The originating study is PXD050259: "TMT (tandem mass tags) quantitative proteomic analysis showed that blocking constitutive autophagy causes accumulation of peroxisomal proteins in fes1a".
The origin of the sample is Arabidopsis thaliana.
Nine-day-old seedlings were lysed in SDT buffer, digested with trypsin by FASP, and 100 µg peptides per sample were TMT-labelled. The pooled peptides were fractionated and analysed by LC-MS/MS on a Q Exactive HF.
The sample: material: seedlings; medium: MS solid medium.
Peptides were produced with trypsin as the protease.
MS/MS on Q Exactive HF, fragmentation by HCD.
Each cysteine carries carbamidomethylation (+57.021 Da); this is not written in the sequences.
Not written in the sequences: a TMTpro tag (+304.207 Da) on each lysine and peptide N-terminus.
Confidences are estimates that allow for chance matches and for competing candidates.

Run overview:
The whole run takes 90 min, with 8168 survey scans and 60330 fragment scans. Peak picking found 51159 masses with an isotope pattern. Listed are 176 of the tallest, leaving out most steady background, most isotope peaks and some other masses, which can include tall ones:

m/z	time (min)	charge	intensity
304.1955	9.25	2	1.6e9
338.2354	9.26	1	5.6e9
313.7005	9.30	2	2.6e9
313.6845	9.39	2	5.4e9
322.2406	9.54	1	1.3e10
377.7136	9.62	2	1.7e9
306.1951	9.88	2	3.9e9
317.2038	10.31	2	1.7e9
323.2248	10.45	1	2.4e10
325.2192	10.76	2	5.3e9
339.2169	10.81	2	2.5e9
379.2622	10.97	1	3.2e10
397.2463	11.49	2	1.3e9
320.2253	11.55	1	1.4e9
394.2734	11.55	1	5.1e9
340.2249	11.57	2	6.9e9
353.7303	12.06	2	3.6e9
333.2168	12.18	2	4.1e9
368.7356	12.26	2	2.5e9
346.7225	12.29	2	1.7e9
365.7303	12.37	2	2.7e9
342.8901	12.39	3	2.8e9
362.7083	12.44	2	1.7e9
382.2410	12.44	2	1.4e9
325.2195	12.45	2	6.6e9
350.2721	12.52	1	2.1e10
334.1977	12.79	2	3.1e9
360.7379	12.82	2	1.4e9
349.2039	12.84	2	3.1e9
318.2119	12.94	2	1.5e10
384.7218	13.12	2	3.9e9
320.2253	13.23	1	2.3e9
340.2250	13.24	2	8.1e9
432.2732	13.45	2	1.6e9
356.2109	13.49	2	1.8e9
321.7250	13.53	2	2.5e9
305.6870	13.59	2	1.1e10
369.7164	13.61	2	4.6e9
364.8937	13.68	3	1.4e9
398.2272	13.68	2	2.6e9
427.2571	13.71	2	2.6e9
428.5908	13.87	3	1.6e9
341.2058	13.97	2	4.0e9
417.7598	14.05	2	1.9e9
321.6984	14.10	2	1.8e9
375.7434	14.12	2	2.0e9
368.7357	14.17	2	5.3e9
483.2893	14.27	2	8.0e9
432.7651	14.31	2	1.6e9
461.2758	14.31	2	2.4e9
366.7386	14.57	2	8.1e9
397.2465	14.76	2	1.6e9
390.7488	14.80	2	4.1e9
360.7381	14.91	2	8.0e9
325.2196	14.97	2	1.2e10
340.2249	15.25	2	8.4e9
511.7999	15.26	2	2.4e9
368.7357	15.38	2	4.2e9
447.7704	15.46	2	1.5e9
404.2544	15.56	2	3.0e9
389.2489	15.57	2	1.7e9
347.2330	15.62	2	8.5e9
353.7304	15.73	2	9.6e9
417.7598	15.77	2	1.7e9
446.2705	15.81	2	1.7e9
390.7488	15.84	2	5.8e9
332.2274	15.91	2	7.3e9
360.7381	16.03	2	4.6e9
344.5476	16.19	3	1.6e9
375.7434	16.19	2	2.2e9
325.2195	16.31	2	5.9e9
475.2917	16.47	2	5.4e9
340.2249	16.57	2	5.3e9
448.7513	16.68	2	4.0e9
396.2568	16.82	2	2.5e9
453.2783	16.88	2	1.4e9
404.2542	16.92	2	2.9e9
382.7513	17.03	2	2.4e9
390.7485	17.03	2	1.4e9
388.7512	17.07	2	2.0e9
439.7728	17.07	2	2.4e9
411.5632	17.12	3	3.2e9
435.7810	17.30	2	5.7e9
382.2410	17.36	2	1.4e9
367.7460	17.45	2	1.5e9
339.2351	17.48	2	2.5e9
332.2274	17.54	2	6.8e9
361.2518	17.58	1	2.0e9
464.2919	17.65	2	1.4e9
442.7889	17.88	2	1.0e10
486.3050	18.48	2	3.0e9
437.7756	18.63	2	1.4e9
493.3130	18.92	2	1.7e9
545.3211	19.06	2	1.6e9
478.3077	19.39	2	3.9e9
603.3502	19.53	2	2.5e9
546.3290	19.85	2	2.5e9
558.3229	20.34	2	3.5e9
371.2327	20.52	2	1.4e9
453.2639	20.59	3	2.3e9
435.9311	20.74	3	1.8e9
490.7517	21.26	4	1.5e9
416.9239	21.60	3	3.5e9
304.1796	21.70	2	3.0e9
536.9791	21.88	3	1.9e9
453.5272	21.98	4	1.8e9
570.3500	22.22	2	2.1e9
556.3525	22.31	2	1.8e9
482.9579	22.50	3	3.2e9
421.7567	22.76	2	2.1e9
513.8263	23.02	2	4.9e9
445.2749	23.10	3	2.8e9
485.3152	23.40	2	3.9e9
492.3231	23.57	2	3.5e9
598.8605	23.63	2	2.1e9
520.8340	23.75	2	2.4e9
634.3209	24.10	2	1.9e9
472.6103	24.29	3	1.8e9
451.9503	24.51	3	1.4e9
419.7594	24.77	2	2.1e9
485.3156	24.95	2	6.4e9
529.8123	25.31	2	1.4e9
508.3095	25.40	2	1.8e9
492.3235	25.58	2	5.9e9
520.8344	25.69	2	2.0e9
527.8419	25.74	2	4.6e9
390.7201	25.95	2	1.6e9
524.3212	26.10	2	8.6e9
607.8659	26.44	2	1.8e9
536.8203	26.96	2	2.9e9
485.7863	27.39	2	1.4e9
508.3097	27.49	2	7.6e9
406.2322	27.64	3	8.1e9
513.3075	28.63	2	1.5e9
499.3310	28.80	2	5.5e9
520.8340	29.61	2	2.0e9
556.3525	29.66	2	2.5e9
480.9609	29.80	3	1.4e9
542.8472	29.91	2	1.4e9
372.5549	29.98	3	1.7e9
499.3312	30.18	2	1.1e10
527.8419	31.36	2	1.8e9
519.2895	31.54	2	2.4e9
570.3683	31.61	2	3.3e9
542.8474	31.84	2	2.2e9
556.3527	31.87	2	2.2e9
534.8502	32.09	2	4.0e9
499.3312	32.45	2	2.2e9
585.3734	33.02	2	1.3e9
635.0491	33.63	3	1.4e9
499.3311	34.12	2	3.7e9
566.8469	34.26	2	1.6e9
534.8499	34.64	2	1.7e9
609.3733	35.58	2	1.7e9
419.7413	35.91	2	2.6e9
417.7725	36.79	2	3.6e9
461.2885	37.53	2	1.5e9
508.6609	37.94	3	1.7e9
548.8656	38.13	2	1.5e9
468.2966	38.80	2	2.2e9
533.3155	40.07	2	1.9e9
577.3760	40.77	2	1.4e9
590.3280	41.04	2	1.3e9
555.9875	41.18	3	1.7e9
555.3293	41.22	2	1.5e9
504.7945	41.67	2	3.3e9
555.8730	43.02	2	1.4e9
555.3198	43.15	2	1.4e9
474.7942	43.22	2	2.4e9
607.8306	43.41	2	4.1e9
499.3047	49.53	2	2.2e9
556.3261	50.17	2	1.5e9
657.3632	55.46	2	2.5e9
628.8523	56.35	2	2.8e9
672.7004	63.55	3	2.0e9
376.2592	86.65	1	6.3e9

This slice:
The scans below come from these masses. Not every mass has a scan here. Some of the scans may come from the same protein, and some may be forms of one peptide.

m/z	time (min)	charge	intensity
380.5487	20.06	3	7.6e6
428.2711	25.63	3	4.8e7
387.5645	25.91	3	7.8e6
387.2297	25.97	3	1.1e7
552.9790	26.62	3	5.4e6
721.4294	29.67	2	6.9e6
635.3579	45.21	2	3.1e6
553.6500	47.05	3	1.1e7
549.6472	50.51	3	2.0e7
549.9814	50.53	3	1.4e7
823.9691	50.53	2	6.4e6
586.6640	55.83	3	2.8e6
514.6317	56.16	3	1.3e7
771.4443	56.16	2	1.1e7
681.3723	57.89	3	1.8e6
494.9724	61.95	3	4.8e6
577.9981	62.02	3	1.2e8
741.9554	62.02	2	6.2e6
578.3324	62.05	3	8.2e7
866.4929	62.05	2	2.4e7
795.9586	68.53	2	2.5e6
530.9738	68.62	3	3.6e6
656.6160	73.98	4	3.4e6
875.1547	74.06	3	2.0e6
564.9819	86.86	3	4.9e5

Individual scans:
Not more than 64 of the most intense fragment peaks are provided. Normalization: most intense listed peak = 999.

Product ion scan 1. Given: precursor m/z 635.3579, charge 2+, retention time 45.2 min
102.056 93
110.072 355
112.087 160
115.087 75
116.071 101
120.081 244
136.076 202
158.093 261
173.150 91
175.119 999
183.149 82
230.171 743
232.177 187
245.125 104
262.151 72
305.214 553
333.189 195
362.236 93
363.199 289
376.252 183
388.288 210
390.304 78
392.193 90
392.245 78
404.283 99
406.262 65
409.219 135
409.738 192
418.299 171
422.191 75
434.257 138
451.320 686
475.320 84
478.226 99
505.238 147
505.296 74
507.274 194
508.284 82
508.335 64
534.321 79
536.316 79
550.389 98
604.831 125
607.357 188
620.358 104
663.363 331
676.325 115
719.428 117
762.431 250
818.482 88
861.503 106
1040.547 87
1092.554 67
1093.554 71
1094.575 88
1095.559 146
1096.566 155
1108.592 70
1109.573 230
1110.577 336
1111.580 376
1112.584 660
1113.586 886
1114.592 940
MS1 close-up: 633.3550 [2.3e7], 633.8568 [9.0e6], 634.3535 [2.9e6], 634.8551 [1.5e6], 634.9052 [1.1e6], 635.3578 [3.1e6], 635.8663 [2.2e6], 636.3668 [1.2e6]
Assigned peaks: 175.119: y1; 262.151: y2; 409.219: y3; 508.284: y4; 607.357: y5; 362.236: b1; 534.321: b3; 663.363: b4; 762.431: b5; 861.503: b6; 158.093: y1-NH3; 245.125: y2-NH3; 392.193: y3-NH3; 102.056: immonium E; 112.087: immonium R-NH3; 120.081: immonium F; 305.214: cleaved tag
Candidates:
  GTAEVVFSR	0.99
Protein: THO complex subunit 4B (ALY2, Q8L719)

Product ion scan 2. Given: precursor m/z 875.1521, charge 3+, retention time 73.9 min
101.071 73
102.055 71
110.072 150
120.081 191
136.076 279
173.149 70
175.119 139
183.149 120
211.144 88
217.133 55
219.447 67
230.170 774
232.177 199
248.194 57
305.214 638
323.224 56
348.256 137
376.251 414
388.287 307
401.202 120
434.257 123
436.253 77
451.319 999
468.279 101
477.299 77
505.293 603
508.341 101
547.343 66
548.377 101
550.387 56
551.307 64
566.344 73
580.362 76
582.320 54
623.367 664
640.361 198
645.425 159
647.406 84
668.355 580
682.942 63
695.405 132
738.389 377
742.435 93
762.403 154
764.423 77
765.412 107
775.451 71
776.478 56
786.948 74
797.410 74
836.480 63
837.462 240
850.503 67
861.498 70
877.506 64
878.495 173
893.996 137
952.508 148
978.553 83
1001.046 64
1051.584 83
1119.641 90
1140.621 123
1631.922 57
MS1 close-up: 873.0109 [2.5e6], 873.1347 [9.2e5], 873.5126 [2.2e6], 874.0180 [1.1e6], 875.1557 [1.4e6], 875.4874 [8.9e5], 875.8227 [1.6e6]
Assigned peaks: 451.319: y1; 566.344: y2; 623.367: y3; 738.389: y4; 837.462: y5; 742.435: y8++; 978.553: y12++; 376.251: b1; 505.293: b2; 668.355: b3; 765.412: b4; 878.495: b5; 786.948: b8++; 836.480: b9++; 893.996: b10++; 1001.046: b12++; 1051.584: y13-NH3++; 348.256: a1; 477.299: a2; 640.361: a3; 850.503: a5; 183.149: internal-PI-CO; 211.144: internal-PI; 647.406: internal-DKV; 695.405: internal-FDK; 102.055: immonium E; 120.081: immonium F; 136.076: immonium Y; 305.214: cleaved tag
Candidates:
  AEYPIFDKVDVN(deam)GDK	0.99
Protein: Probable phospholipid hydroperoxide glutathione peroxidase 6, mitochondrial (GPX6, O48646)

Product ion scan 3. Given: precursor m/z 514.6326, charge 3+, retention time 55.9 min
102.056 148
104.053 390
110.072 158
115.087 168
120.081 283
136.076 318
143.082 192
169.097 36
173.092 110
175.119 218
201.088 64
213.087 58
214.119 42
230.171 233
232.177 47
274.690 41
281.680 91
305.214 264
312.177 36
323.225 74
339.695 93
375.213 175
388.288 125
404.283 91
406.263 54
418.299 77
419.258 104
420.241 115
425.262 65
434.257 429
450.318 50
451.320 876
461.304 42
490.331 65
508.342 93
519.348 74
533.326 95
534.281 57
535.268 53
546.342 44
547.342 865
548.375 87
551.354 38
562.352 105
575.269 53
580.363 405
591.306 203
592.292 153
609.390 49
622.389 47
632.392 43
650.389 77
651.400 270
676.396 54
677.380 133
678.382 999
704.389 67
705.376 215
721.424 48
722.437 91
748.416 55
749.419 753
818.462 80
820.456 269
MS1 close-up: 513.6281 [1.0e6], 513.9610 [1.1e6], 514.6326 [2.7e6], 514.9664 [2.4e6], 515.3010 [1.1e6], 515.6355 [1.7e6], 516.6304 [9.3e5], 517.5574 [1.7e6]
Assigned peaks: 451.320: y1; 580.363: y2; 651.400: y3; 722.437: y4; 434.257: b1; 547.342: b2; 678.382: b3; 749.419: b4; 820.456: b5; 562.352: y2-H2O; 281.680: y2-H2O++; 406.263: a1; 519.348: a2; 650.389: a3; 721.424: a4; 115.087: internal-AA-CO; 143.082: internal-AA; 173.092: internal-AE-CO; 201.088: internal-AE; 214.119: internal-AAA; 102.056: immonium E; 104.053: immonium M; 305.214: cleaved tag
Candidates:
  ELMAAAAEK	0.99
Protein: hypothetical protein (AT9943_LOCUS3133, A0A7G2E0N8)

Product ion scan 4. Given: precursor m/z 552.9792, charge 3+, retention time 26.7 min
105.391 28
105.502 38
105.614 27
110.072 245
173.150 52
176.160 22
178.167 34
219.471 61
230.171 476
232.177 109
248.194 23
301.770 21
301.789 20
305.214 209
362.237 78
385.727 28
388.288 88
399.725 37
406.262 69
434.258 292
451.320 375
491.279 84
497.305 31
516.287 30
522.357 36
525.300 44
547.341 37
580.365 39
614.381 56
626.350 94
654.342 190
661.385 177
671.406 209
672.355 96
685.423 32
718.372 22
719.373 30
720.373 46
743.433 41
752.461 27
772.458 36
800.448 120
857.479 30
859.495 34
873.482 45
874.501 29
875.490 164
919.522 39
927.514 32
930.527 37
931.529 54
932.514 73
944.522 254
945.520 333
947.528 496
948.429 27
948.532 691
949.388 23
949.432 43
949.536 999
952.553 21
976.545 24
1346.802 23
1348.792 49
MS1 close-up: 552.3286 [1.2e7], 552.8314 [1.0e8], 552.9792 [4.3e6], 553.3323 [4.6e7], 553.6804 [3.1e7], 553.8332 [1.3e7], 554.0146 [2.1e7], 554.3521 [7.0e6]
Assigned peaks: 451.320: y1; 522.357: y2; 685.423: y3; 772.458: y4; 434.258: b1; 547.341: b2; 661.385: b3; 399.725: b4++; 406.262: a1; 110.072: immonium H; 305.214: cleaved tag
Candidates:
  EINHSSYAK	0.99
Protein: a variant or close relative of hypothetical protein (AT9943_LOCUS9955, A0A7G2ELM8)

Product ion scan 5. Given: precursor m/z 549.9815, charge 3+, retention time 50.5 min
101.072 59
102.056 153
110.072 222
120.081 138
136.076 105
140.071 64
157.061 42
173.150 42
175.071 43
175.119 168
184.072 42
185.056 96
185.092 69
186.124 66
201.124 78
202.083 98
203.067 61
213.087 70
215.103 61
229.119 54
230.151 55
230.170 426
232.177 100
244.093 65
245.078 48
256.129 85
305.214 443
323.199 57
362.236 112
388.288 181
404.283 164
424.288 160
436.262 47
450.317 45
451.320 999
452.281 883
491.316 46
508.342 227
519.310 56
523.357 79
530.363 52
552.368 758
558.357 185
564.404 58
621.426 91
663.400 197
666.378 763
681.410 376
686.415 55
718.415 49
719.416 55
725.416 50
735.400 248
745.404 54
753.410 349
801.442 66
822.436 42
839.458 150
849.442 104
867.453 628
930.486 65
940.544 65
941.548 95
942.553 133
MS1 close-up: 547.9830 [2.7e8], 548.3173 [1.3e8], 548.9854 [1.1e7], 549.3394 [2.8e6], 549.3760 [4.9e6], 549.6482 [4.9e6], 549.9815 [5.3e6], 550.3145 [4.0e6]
Assigned peaks: 451.320: y1; 552.368: y2; 681.410: y3; 452.281: b1; 666.378: b3; 753.410: b4; 867.453: b5; 663.400: y3-H2O; 735.400: b4-H2O; 849.442: b5-H2O; 424.288: a1; 523.357: a2; 725.416: a4; 839.458: a5; 175.071: internal-DS-CO; 184.072: internal-SN-H2O; 185.056: internal-DS-H2O; 201.124: internal-VE-CO; 202.083: internal-SN; 203.067: internal-DS; 215.103: internal-VD; 229.119: internal-VE; 102.056: immonium E; 120.081: immonium F; 305.214: cleaved tag
Candidates:
  FVDSNVETK as its M+1 isotope	0.99
Protein: Cytochrome P450 71B6 (CYP71B6, O65787)

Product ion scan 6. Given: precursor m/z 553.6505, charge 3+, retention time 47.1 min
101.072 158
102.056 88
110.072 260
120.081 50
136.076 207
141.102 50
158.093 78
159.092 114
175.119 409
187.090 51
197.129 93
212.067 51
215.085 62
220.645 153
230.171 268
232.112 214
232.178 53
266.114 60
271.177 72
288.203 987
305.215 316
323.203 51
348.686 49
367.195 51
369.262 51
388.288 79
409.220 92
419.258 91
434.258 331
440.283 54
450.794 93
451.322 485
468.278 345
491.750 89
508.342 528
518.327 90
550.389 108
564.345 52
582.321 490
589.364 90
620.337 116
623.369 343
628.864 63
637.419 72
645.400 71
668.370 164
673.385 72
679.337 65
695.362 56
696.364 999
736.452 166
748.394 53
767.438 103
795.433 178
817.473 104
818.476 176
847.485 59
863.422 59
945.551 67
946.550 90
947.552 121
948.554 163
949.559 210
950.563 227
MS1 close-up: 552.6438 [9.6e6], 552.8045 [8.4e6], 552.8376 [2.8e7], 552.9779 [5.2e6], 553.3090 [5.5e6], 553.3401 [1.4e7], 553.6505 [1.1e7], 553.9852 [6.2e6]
Assigned peaks: 451.322: y1; 508.342: y2; 623.369: y3; 736.452: y4; 468.278: b1; 582.321: b2; 696.364: b3; 795.433: b4; 847.485: y5-NH3; 946.550: y6-NH3; 679.337: b3-NH3; 440.283: a1; 668.370: a3; 767.438: a4; 101.072: immonium Q; 136.076: immonium Y; 305.215: cleaved tag
Candidates:
  YNNVQLDGK	0.99
Protein: THO complex subunit 4B (ALY2, Q8L719)

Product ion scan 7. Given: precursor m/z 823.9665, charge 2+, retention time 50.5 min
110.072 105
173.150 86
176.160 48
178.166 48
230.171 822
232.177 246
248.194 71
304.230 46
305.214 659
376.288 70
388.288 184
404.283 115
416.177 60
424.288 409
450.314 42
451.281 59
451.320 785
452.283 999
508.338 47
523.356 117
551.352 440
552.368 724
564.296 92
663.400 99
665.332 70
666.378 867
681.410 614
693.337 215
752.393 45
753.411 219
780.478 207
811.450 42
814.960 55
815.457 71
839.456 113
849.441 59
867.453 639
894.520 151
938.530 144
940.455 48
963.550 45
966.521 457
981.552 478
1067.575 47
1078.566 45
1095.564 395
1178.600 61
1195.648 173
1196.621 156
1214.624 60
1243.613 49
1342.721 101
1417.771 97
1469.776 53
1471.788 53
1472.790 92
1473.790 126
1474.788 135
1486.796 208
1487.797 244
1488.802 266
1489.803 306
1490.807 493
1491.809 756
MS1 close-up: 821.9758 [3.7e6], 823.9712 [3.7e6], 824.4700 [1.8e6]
Assigned peaks: 451.320: y1; 552.368: y2; 681.410: y3; 780.478: y4; 894.520: y5; 981.552: y6; 1195.648: y8; 452.283: b1; 551.352: b2; 666.378: b3; 753.411: b4; 867.453: b5; 966.521: b6; 1095.564: b7; 1196.621: b8; 663.400: y3-H2O; 963.550: y6-H2O; 1078.566: y7-H2O; 849.441: b5-H2O; 1178.600: b8-H2O; 424.288: a1; 523.356: a2; 839.456: a5; 938.530: a6; 1067.575: a7; 814.960: p-H2O++; 815.457: p-NH3++; 416.177: internal-VDSN; 305.214: cleaved tag
Candidates:
  FVDSNVETK	0.99
Protein: Cytochrome P450 71B6 (CYP71B6, O65787)

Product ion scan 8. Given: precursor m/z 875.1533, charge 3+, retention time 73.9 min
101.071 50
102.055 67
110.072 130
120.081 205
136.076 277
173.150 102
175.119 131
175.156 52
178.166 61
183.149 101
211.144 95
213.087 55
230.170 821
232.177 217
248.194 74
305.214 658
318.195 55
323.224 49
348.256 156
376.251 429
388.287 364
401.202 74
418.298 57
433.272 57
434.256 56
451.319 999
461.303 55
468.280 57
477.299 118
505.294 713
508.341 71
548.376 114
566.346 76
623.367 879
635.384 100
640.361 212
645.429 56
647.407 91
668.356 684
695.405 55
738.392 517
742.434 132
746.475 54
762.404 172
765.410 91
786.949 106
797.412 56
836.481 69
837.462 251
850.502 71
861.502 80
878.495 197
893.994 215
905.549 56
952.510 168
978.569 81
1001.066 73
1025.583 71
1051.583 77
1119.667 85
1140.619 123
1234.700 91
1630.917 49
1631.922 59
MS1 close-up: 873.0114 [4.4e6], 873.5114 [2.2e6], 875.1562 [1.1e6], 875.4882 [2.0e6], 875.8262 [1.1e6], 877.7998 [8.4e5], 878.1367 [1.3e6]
Same precursor as scan 2 and at about the same time. The peaks in common include scan 2's b9++, b10++, y1, y2, y3, y4, y5 and y8++.
Assigned peaks: 451.319: y1; 566.346: y2; 623.367: y3; 738.392: y4; 837.462: y5; 742.434: y8++; 376.251: b1; 505.294: b2; 668.356: b3; 765.410: b4; 878.495: b5; 786.949: b8++; 836.481: b9++; 893.994: b10++; 348.256: a1; 477.299: a2; 640.361: a3; 850.502: a5; 183.149: internal-PI-CO; 211.144: internal-PI; 647.407: internal-DKV; 695.405: internal-FDK; 746.475: internal-KVDV; 102.055: immonium E; 120.081: immonium F; 136.076: immonium Y; 305.214: cleaved tag
Candidates:
  AEYPIFDKVDVN(deam)GDK	0.99
Protein: Probable phospholipid hydroperoxide glutathione peroxidase 6, mitochondrial (GPX6, O48646)

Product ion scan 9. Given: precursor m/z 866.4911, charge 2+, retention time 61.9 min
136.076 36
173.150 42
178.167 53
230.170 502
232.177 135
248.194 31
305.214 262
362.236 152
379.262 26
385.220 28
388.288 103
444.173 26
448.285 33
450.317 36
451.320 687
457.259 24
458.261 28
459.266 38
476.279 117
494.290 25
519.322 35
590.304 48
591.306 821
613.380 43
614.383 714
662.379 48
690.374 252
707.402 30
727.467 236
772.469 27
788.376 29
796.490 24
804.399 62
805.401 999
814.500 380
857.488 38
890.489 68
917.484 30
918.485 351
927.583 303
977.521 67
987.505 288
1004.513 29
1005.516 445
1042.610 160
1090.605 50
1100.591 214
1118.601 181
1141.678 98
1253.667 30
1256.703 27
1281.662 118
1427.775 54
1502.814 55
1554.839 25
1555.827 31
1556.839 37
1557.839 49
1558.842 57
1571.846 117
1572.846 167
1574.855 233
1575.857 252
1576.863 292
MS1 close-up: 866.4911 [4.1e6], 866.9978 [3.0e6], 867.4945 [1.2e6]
Assigned peaks: 451.320: y1; 614.383: y2; 727.467: y3; 814.500: y4; 927.583: y5; 1042.610: y6; 1141.678: y7; 1256.703: y8; 362.236: b1; 476.279: b2; 591.306: b3; 690.374: b4; 805.401: b5; 918.485: b6; 1005.516: b7; 1118.601: b8; 1281.662: b9; 796.490: y4-H2O; 788.376: b5-NH3; 987.505: b7-H2O; 1100.591: b8-H2O; 448.285: a2; 662.379: a4; 890.489: a6; 977.521: a7; 1090.605: a8; 1253.667: a9; 857.488: p-H2O++; 444.173: internal-NDVD; 136.076: immonium Y; 305.214: cleaved tag
Candidates:
  GNDVDLSIYK	0.99
Protein: Probable phospholipid hydroperoxide glutathione peroxidase 6, mitochondrial (GPX6, O48646)

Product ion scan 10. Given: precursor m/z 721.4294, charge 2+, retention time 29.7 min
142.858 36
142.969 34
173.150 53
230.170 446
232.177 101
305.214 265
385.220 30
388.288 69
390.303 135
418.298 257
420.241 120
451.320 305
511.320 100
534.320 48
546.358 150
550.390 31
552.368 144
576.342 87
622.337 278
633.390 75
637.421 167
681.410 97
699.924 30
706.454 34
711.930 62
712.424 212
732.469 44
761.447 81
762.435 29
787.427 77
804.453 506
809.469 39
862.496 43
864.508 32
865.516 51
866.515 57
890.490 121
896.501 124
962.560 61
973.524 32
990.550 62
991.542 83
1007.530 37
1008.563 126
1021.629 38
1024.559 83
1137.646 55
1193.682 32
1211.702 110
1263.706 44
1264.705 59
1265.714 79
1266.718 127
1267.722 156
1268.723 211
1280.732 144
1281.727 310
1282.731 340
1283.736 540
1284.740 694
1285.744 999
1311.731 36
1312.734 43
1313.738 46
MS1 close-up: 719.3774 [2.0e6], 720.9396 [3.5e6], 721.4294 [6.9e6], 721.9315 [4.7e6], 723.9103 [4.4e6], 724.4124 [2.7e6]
Assigned peaks: 451.320: y1; 552.368: y2; 681.410: y3; 809.469: y4; 896.501: y5; 1024.559: y6; 418.298: b1; 546.358: b2; 633.390: b3; 761.447: b4; 890.490: b5; 991.542: b6; 1007.530: y6-NH3; 973.524: b6-H2O; 390.303: a1; 862.496: a5; 712.424: p-H2O++; 305.214: cleaved tag
Candidates:
  LQSQETK	0.99
Protein: Cytochrome P450 71B6 (CYP71B6, O65787)

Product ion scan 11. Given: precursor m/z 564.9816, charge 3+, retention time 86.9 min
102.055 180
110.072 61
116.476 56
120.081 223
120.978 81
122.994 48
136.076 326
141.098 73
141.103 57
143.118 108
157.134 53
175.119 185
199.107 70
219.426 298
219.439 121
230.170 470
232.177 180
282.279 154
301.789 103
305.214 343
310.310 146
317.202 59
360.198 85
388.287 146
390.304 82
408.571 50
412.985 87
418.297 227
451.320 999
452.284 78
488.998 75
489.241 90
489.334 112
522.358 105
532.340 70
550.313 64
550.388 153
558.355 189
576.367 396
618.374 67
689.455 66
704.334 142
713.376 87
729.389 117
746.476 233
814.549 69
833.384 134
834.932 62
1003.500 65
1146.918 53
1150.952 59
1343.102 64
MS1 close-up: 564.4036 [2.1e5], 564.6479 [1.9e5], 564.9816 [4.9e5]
Assigned peaks: none
Candidates: none found

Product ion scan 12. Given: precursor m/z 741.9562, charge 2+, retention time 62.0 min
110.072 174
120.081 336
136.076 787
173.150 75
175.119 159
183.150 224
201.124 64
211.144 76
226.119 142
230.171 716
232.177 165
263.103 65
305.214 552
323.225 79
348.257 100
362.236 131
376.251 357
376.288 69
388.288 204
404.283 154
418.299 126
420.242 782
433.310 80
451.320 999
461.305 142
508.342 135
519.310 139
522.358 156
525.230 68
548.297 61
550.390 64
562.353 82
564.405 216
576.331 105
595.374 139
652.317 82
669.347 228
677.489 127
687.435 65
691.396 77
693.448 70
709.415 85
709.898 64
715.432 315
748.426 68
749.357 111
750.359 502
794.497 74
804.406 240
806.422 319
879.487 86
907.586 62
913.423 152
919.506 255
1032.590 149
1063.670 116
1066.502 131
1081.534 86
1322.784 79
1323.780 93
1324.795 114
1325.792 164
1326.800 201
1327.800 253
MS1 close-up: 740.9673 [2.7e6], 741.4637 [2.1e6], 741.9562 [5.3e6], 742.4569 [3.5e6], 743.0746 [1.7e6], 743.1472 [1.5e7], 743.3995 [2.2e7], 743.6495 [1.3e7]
Assigned peaks: 451.320: y1; 564.405: y2; 677.489: y3; 362.236: b1; 461.305: b2; 562.353: b3; 691.396: b4; 806.422: b5; 919.506: b6; 1032.590: b7; 433.310: a2; 305.214: cleaved tag
Candidates:
  GVTEDLLK	0.95
Protein: a variant or close relative of hypothetical protein (AT9943_LOCUS9955, A0A7G2ELM8)

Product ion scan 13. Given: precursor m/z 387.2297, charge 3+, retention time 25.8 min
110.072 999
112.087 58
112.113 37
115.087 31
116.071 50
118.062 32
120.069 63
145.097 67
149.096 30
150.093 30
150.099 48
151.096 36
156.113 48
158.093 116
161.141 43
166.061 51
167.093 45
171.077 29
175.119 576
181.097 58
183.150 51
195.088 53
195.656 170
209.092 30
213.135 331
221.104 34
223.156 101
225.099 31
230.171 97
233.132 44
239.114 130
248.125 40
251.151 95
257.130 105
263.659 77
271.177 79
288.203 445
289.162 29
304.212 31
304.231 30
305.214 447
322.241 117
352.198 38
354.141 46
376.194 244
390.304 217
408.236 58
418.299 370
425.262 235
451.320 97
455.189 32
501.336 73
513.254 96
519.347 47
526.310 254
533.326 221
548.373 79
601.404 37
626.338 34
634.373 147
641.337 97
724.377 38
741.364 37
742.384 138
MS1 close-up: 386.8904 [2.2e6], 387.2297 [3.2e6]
Assigned peaks: 175.119: y1; 288.203: y2; 425.262: y3; 213.135: y3++; 526.310: y4; 263.659: y4++; 641.337: y5; 742.384: y6; 418.299: b1; 519.347: b2; 634.373: b3; 158.093: y1-NH3; 271.177: y2-NH3; 408.236: y3-NH3; 724.377: y6-H2O; 501.336: b2-H2O; 390.304: a1; 221.104: internal-TH-H2O; 223.156: internal-HI-CO; 239.114: internal-TH; 251.151: internal-HI; 352.198: internal-THI; 354.141: internal-DTH; 455.189: internal-TDTH; 110.072: immonium H; 112.087: immonium R-NH3; 305.214: cleaved tag
Candidates:
  ITDTHIR	0.99
Protein: Cytochrome P450 71B6 (CYP71B6, O65787)

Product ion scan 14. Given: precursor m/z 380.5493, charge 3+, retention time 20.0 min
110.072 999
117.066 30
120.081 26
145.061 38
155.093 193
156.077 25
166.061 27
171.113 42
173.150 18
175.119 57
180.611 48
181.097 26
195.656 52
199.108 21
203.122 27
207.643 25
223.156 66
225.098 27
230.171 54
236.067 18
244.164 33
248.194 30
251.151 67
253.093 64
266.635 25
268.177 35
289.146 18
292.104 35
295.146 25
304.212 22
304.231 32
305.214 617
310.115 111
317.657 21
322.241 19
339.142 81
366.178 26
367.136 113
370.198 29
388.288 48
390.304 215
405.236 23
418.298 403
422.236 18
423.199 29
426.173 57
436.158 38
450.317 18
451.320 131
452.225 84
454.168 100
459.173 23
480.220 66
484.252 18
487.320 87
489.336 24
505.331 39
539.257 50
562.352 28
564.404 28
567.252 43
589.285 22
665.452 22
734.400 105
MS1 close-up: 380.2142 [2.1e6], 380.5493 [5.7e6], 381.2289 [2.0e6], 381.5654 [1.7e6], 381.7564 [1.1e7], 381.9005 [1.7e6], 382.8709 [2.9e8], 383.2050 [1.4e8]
Assigned peaks: 175.119: y1; 418.298: b1; 505.331: b2; 562.352: b3; 487.320: b2-H2O; 390.304: a1; 305.214: cleaved tag
Candidates:
  ISGLDSSR as its M+1 isotope	0.85
Protein: Cytochrome P450 71B6 (CYP71B6, O65787)

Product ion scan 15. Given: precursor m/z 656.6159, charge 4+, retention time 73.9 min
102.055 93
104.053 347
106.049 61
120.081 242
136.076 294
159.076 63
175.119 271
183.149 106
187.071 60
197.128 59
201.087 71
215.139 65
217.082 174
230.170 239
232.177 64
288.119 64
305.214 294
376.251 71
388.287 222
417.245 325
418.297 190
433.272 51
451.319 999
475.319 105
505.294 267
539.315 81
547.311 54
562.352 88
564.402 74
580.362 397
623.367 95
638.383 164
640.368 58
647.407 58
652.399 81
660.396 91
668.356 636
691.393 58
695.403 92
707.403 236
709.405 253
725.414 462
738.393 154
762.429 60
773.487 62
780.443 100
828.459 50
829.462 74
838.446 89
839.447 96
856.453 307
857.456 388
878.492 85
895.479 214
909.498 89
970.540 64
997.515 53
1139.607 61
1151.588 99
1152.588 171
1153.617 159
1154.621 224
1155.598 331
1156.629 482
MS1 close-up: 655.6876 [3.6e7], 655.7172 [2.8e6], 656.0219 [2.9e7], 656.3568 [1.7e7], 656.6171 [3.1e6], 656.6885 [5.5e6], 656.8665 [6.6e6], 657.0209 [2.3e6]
The same neutral mass as scan 2, in a different charge state and at about the same time. The peaks in common include that scan's b1, b2, b3, b5, y1, y3 and y4.
Assigned peaks: 451.319: y1; 623.367: y3; 738.393: y4; 376.251: b1; 505.294: b2; 668.356: b3; 878.492: b5; 640.368: a3; 647.407: internal-DKV; 695.403: internal-FDK; 762.429: internal-DKVD; 102.055: immonium E; 120.081: immonium F; 136.076: immonium Y; 305.214: cleaved tag
Candidates:
  AEYPIFDKVDVN(deam)GDK	0.99
Protein: Probable phospholipid hydroperoxide glutathione peroxidase 6, mitochondrial (GPX6, O48646)

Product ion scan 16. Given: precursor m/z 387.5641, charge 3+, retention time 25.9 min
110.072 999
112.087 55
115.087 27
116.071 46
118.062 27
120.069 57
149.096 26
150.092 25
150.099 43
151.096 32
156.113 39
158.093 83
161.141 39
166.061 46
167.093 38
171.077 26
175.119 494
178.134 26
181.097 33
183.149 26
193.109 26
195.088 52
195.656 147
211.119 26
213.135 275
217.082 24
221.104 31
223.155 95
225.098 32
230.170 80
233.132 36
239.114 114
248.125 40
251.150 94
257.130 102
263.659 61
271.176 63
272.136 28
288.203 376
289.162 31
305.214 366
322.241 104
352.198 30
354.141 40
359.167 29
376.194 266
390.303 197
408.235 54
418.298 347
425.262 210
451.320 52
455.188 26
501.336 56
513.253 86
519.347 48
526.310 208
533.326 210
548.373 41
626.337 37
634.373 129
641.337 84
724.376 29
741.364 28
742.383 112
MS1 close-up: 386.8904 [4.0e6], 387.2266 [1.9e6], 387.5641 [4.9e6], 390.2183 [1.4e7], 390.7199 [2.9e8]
Assigned peaks: 175.119: y1; 288.203: y2; 425.262: y3; 213.135: y3++; 526.310: y4; 263.659: y4++; 641.337: y5; 742.383: y6; 418.298: b1; 519.347: b2; 634.373: b3; 158.093: y1-NH3; 271.176: y2-NH3; 408.235: y3-NH3; 724.376: y6-H2O; 501.336: b2-H2O; 390.303: a1; 211.119: internal-TH-CO; 217.082: internal-TD; 221.104: internal-TH-H2O; 223.155: internal-HI-CO; 239.114: internal-TH; 251.150: internal-HI; 352.198: internal-THI; 354.141: internal-DTH; 455.188: internal-TDTH; 110.072: immonium H; 112.087: immonium R-NH3; 305.214: cleaved tag
Candidates:
  ITDTHIR as its M+1 isotope	0.99
Protein: Cytochrome P450 71B6 (CYP71B6, O65787)

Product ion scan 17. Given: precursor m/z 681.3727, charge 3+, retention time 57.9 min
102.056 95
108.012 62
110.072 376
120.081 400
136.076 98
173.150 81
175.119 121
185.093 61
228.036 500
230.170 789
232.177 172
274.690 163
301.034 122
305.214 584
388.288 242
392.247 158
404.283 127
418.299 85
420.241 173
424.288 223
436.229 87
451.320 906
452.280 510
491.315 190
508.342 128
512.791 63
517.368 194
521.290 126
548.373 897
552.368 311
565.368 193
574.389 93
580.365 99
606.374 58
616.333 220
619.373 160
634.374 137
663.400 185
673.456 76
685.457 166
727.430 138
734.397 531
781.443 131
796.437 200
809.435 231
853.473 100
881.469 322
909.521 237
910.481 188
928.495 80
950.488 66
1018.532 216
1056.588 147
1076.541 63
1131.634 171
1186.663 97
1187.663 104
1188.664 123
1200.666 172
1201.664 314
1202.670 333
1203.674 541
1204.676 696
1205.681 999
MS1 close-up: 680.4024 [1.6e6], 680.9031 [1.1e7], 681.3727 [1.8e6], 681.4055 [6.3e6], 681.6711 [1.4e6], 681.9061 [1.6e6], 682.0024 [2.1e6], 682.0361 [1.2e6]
Assigned peaks: 175.119: y1; 436.229: y3; 1018.532: y9; 404.283: b1; 517.368: b2; 685.457: b4; 512.791: b7++; 110.072: immonium H; 120.081: immonium F; 305.214: cleaved tag
Candidates:
  VLPAHSDPVTAVDFNR	0.90
Protein: COMPASS-like H3K4 histone methylase component WDR5A (WDR5A, Q9M2Z2)

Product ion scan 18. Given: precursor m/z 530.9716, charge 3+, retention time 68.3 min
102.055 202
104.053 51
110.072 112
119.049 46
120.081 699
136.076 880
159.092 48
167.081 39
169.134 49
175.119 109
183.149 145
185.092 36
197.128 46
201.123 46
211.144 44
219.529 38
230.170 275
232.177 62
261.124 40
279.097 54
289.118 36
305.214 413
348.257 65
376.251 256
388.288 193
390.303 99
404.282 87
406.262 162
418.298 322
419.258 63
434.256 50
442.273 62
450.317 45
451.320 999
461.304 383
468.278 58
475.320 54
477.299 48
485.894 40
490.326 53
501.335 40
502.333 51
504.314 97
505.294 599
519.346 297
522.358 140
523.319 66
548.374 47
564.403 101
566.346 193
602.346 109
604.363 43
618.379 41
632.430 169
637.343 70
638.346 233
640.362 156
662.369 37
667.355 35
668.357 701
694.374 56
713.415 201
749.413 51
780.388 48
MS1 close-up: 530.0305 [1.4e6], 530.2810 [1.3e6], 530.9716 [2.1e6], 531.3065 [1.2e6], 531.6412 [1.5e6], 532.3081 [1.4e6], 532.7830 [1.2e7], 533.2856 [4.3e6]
Compared with scan 2, this peptide measures about 1032.54 Da lighter. Recurring here: scan 2's b1, b2, b3, y1 and y2.
Assigned peaks: 451.320: y1; 566.346: y2; 713.415: y3; 376.251: b1; 505.294: b2; 668.357: b3; 348.257: a1; 477.299: a2; 640.362: a3; 183.149: internal-PI-CO; 211.144: internal-PI; 261.124: internal-YP; 102.055: immonium E; 120.081: immonium F; 136.076: immonium Y; 305.214: cleaved tag
Candidates:
  AEYPIFDK	0.98
Protein: Probable phospholipid hydroperoxide glutathione peroxidase 6, mitochondrial (GPX6, O48646)

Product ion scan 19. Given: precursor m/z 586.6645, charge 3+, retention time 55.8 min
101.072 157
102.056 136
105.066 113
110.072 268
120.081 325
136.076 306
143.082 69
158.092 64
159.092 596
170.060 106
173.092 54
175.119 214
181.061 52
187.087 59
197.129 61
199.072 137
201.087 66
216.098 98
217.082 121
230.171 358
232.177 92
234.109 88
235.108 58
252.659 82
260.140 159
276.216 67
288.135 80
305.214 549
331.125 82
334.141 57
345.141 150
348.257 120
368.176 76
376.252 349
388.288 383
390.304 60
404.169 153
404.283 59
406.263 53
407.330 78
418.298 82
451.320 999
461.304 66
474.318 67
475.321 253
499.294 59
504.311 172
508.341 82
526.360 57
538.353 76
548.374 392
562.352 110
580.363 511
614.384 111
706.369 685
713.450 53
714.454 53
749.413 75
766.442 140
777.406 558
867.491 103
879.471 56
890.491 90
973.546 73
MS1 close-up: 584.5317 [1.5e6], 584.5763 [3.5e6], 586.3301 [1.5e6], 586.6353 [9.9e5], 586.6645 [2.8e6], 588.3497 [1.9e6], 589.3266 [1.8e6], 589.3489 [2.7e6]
Assigned peaks: 451.320: y1; 580.363: y2; 766.442: y3; 867.491: y4; 376.252: b1; 504.311: b2; 706.369: b4; 777.406: b5; 890.491: b6; 562.352: y2-H2O; 749.413: y3-NH3; 348.257: a1; 216.098: internal-QS; 260.140: internal-TW-CO; 288.135: internal-TW; 331.125: internal-QSD; 101.072: immonium Q; 102.056: immonium E; 159.092: immonium W; 305.214: cleaved tag
Candidates:
  AQSDAITWEK as its M+1 isotope	0.99
Protein: Protein EMSY-LIKE 3 (EML3, F4K2F0)

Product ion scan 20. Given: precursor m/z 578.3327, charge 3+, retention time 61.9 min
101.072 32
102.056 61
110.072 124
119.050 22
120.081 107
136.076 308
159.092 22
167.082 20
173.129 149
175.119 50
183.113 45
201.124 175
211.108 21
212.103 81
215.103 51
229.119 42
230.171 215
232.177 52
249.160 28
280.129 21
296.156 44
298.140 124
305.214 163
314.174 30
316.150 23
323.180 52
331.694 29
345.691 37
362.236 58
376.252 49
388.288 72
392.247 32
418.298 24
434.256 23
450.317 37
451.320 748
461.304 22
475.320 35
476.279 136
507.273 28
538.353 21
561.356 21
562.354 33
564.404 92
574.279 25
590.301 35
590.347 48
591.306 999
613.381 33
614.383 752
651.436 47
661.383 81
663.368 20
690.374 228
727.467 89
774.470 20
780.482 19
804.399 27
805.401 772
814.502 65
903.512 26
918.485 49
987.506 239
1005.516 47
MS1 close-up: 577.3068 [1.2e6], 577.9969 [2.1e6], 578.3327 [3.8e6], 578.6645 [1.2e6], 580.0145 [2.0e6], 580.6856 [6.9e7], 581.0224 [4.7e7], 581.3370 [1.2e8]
Assigned peaks: 451.320: y1; 614.383: y2; 727.467: y3; 814.502: y4; 362.236: b1; 476.279: b2; 591.306: b3; 690.374: b4; 805.401: b5; 918.485: b6; 1005.516: b7; 574.279: b3-NH3; 987.506: b7-H2O; 173.129: internal-LS-CO; 183.113: internal-LS-H2O; 201.124: internal-LS; 215.103: internal-DV; 229.119: internal-DL; 298.140: internal-DLS-H2O; 316.150: internal-DLS; 136.076: immonium Y; 305.214: cleaved tag
Candidates:
  GNDVDLSIYK as its M+1 isotope	0.99
Protein: Probable phospholipid hydroperoxide glutathione peroxidase 6, mitochondrial (GPX6, O48646)

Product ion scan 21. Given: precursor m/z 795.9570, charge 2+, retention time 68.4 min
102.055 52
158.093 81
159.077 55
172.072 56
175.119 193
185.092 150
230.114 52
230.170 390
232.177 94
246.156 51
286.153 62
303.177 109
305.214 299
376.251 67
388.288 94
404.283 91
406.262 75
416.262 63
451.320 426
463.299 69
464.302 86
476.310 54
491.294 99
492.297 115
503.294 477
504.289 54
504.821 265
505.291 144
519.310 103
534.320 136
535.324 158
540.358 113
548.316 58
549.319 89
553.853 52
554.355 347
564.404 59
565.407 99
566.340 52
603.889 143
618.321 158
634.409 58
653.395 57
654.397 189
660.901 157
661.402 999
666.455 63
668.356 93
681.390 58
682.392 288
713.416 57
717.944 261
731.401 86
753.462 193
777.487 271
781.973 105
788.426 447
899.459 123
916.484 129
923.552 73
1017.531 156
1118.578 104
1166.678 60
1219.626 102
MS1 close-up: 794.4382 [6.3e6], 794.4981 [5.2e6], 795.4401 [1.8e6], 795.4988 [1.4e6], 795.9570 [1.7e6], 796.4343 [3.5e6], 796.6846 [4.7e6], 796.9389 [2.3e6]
Same neutral mass as scan 18, at another charge and at about the same time. The peaks in common include scan 18's b1, b2, b3, y1 and y3.
Assigned peaks: 451.320: y1; 713.416: y3; 923.552: y5; 376.251: b1; 505.291: b2; 668.356: b3; 549.319: y2-NH3; 102.055: immonium E; 305.214: cleaved tag
Candidates:
  AEYPIFDK	0.90
Protein: Probable phospholipid hydroperoxide glutathione peroxidase 6, mitochondrial (GPX6, O48646)

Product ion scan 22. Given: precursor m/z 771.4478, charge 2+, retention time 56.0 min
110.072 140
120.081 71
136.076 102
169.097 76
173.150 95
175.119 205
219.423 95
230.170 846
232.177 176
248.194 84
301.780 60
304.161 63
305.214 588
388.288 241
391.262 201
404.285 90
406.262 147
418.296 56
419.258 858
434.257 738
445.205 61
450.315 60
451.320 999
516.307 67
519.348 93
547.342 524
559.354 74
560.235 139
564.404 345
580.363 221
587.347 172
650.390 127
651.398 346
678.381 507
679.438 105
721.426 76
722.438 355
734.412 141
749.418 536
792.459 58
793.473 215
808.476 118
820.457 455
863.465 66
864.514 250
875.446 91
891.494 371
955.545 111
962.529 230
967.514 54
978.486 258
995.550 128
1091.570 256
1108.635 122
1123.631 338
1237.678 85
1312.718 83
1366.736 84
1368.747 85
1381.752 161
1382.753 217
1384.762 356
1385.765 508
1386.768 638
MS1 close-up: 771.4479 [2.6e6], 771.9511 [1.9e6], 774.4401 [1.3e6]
The same neutral mass as scan 3, in a different charge state and at about the same time. Shared peaks include that scan's b2, b3, b4, b5, y1, y2, y3 and y4.
Assigned peaks: 451.320: y1; 580.363: y2; 651.398: y3; 722.438: y4; 793.473: y5; 864.514: y6; 995.550: y7; 1108.635: y8; 434.257: b1; 547.342: b2; 678.381: b3; 749.418: b4; 820.457: b5; 891.494: b6; 962.529: b7; 1091.570: b8; 406.262: a1; 519.348: a2; 650.390: a3; 721.426: a4; 792.459: a5; 305.214: cleaved tag
Candidates:
  ELMAAAAEK	0.99
Protein: hypothetical protein (AT9943_LOCUS3133, A0A7G2E0N8)

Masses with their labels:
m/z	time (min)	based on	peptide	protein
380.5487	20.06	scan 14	ISGLDSSR as its M+1 isotope	CYP71B6
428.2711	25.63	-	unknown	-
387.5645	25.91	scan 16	ITDTHIR as its M+1 isotope	CYP71B6
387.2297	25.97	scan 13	ITDTHIR	CYP71B6
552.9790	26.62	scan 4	EINHSSYAK	a variant or close relative of hypothetical protein (A0A7G2ELM8)
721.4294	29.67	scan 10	LQSQETK	CYP71B6
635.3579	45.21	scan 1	GTAEVVFSR	ALY2
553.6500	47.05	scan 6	YNNVQLDGK	ALY2
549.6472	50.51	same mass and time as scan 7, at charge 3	FVDSNVETK	CYP71B6
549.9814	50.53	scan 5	FVDSNVETK as its M+1 isotope	CYP71B6
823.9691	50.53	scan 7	FVDSNVETK	CYP71B6
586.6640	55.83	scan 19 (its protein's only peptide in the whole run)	AQSDAITWEK as its M+1 isotope	EML3 (rests on one peptide)
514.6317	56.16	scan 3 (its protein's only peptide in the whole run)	ELMAAAAEK	hypothetical protein (A0A7G2E0N8) (rests on one peptide)
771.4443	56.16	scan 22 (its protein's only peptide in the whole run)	ELMAAAAEK	hypothetical protein (A0A7G2E0N8) (rests on one peptide)
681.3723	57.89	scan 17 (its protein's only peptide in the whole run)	VLPAHSDPVTAVDFNR	WDR5A (rests on one peptide)
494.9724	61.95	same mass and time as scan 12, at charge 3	GVTEDLLK	a variant or close relative of hypothetical protein (A0A7G2ELM8)
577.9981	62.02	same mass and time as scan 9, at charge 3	GNDVDLSIYK	GPX6
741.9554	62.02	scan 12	GVTEDLLK	a variant or close relative of hypothetical protein (A0A7G2ELM8)
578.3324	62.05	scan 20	GNDVDLSIYK as its M+1 isotope	GPX6
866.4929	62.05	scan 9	GNDVDLSIYK	GPX6
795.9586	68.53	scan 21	AEYPIFDK	GPX6
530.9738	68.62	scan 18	AEYPIFDK	GPX6
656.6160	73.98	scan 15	AEYPIFDKVDVN(deam)GDK	GPX6
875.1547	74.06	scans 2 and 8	AEYPIFDKVDVN(deam)GDK	GPX6
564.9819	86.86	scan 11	unknown	-

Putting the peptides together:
- Scans 1 and 6: 2 peptides of THO complex subunit 4B (ALY2, Q8L719). These scans cover residues 149-157 and 168-176 of its 292 residues.
- Scans 2, 8, 9, 15, 18, 20 and 21: 3 peptides of Probable phospholipid hydroperoxide glutathione peroxidase 6, mitochondrial (GPX6, O48646). These scans cover residues 83-92 and 158-172 of its 232 residues.
- Scans 4 and 12: 2 peptides of hypothetical protein (AT9943_LOCUS9955, A0A7G2ELM8) or of its close relatives.
- Scans 5, 7, 10, 13, 14 and 16: 4 peptides of Cytochrome P450 71B6 (CYP71B6, O65787). These scans cover residues 236-243, 280-286, 292-298 and 422-430 of its 503 residues.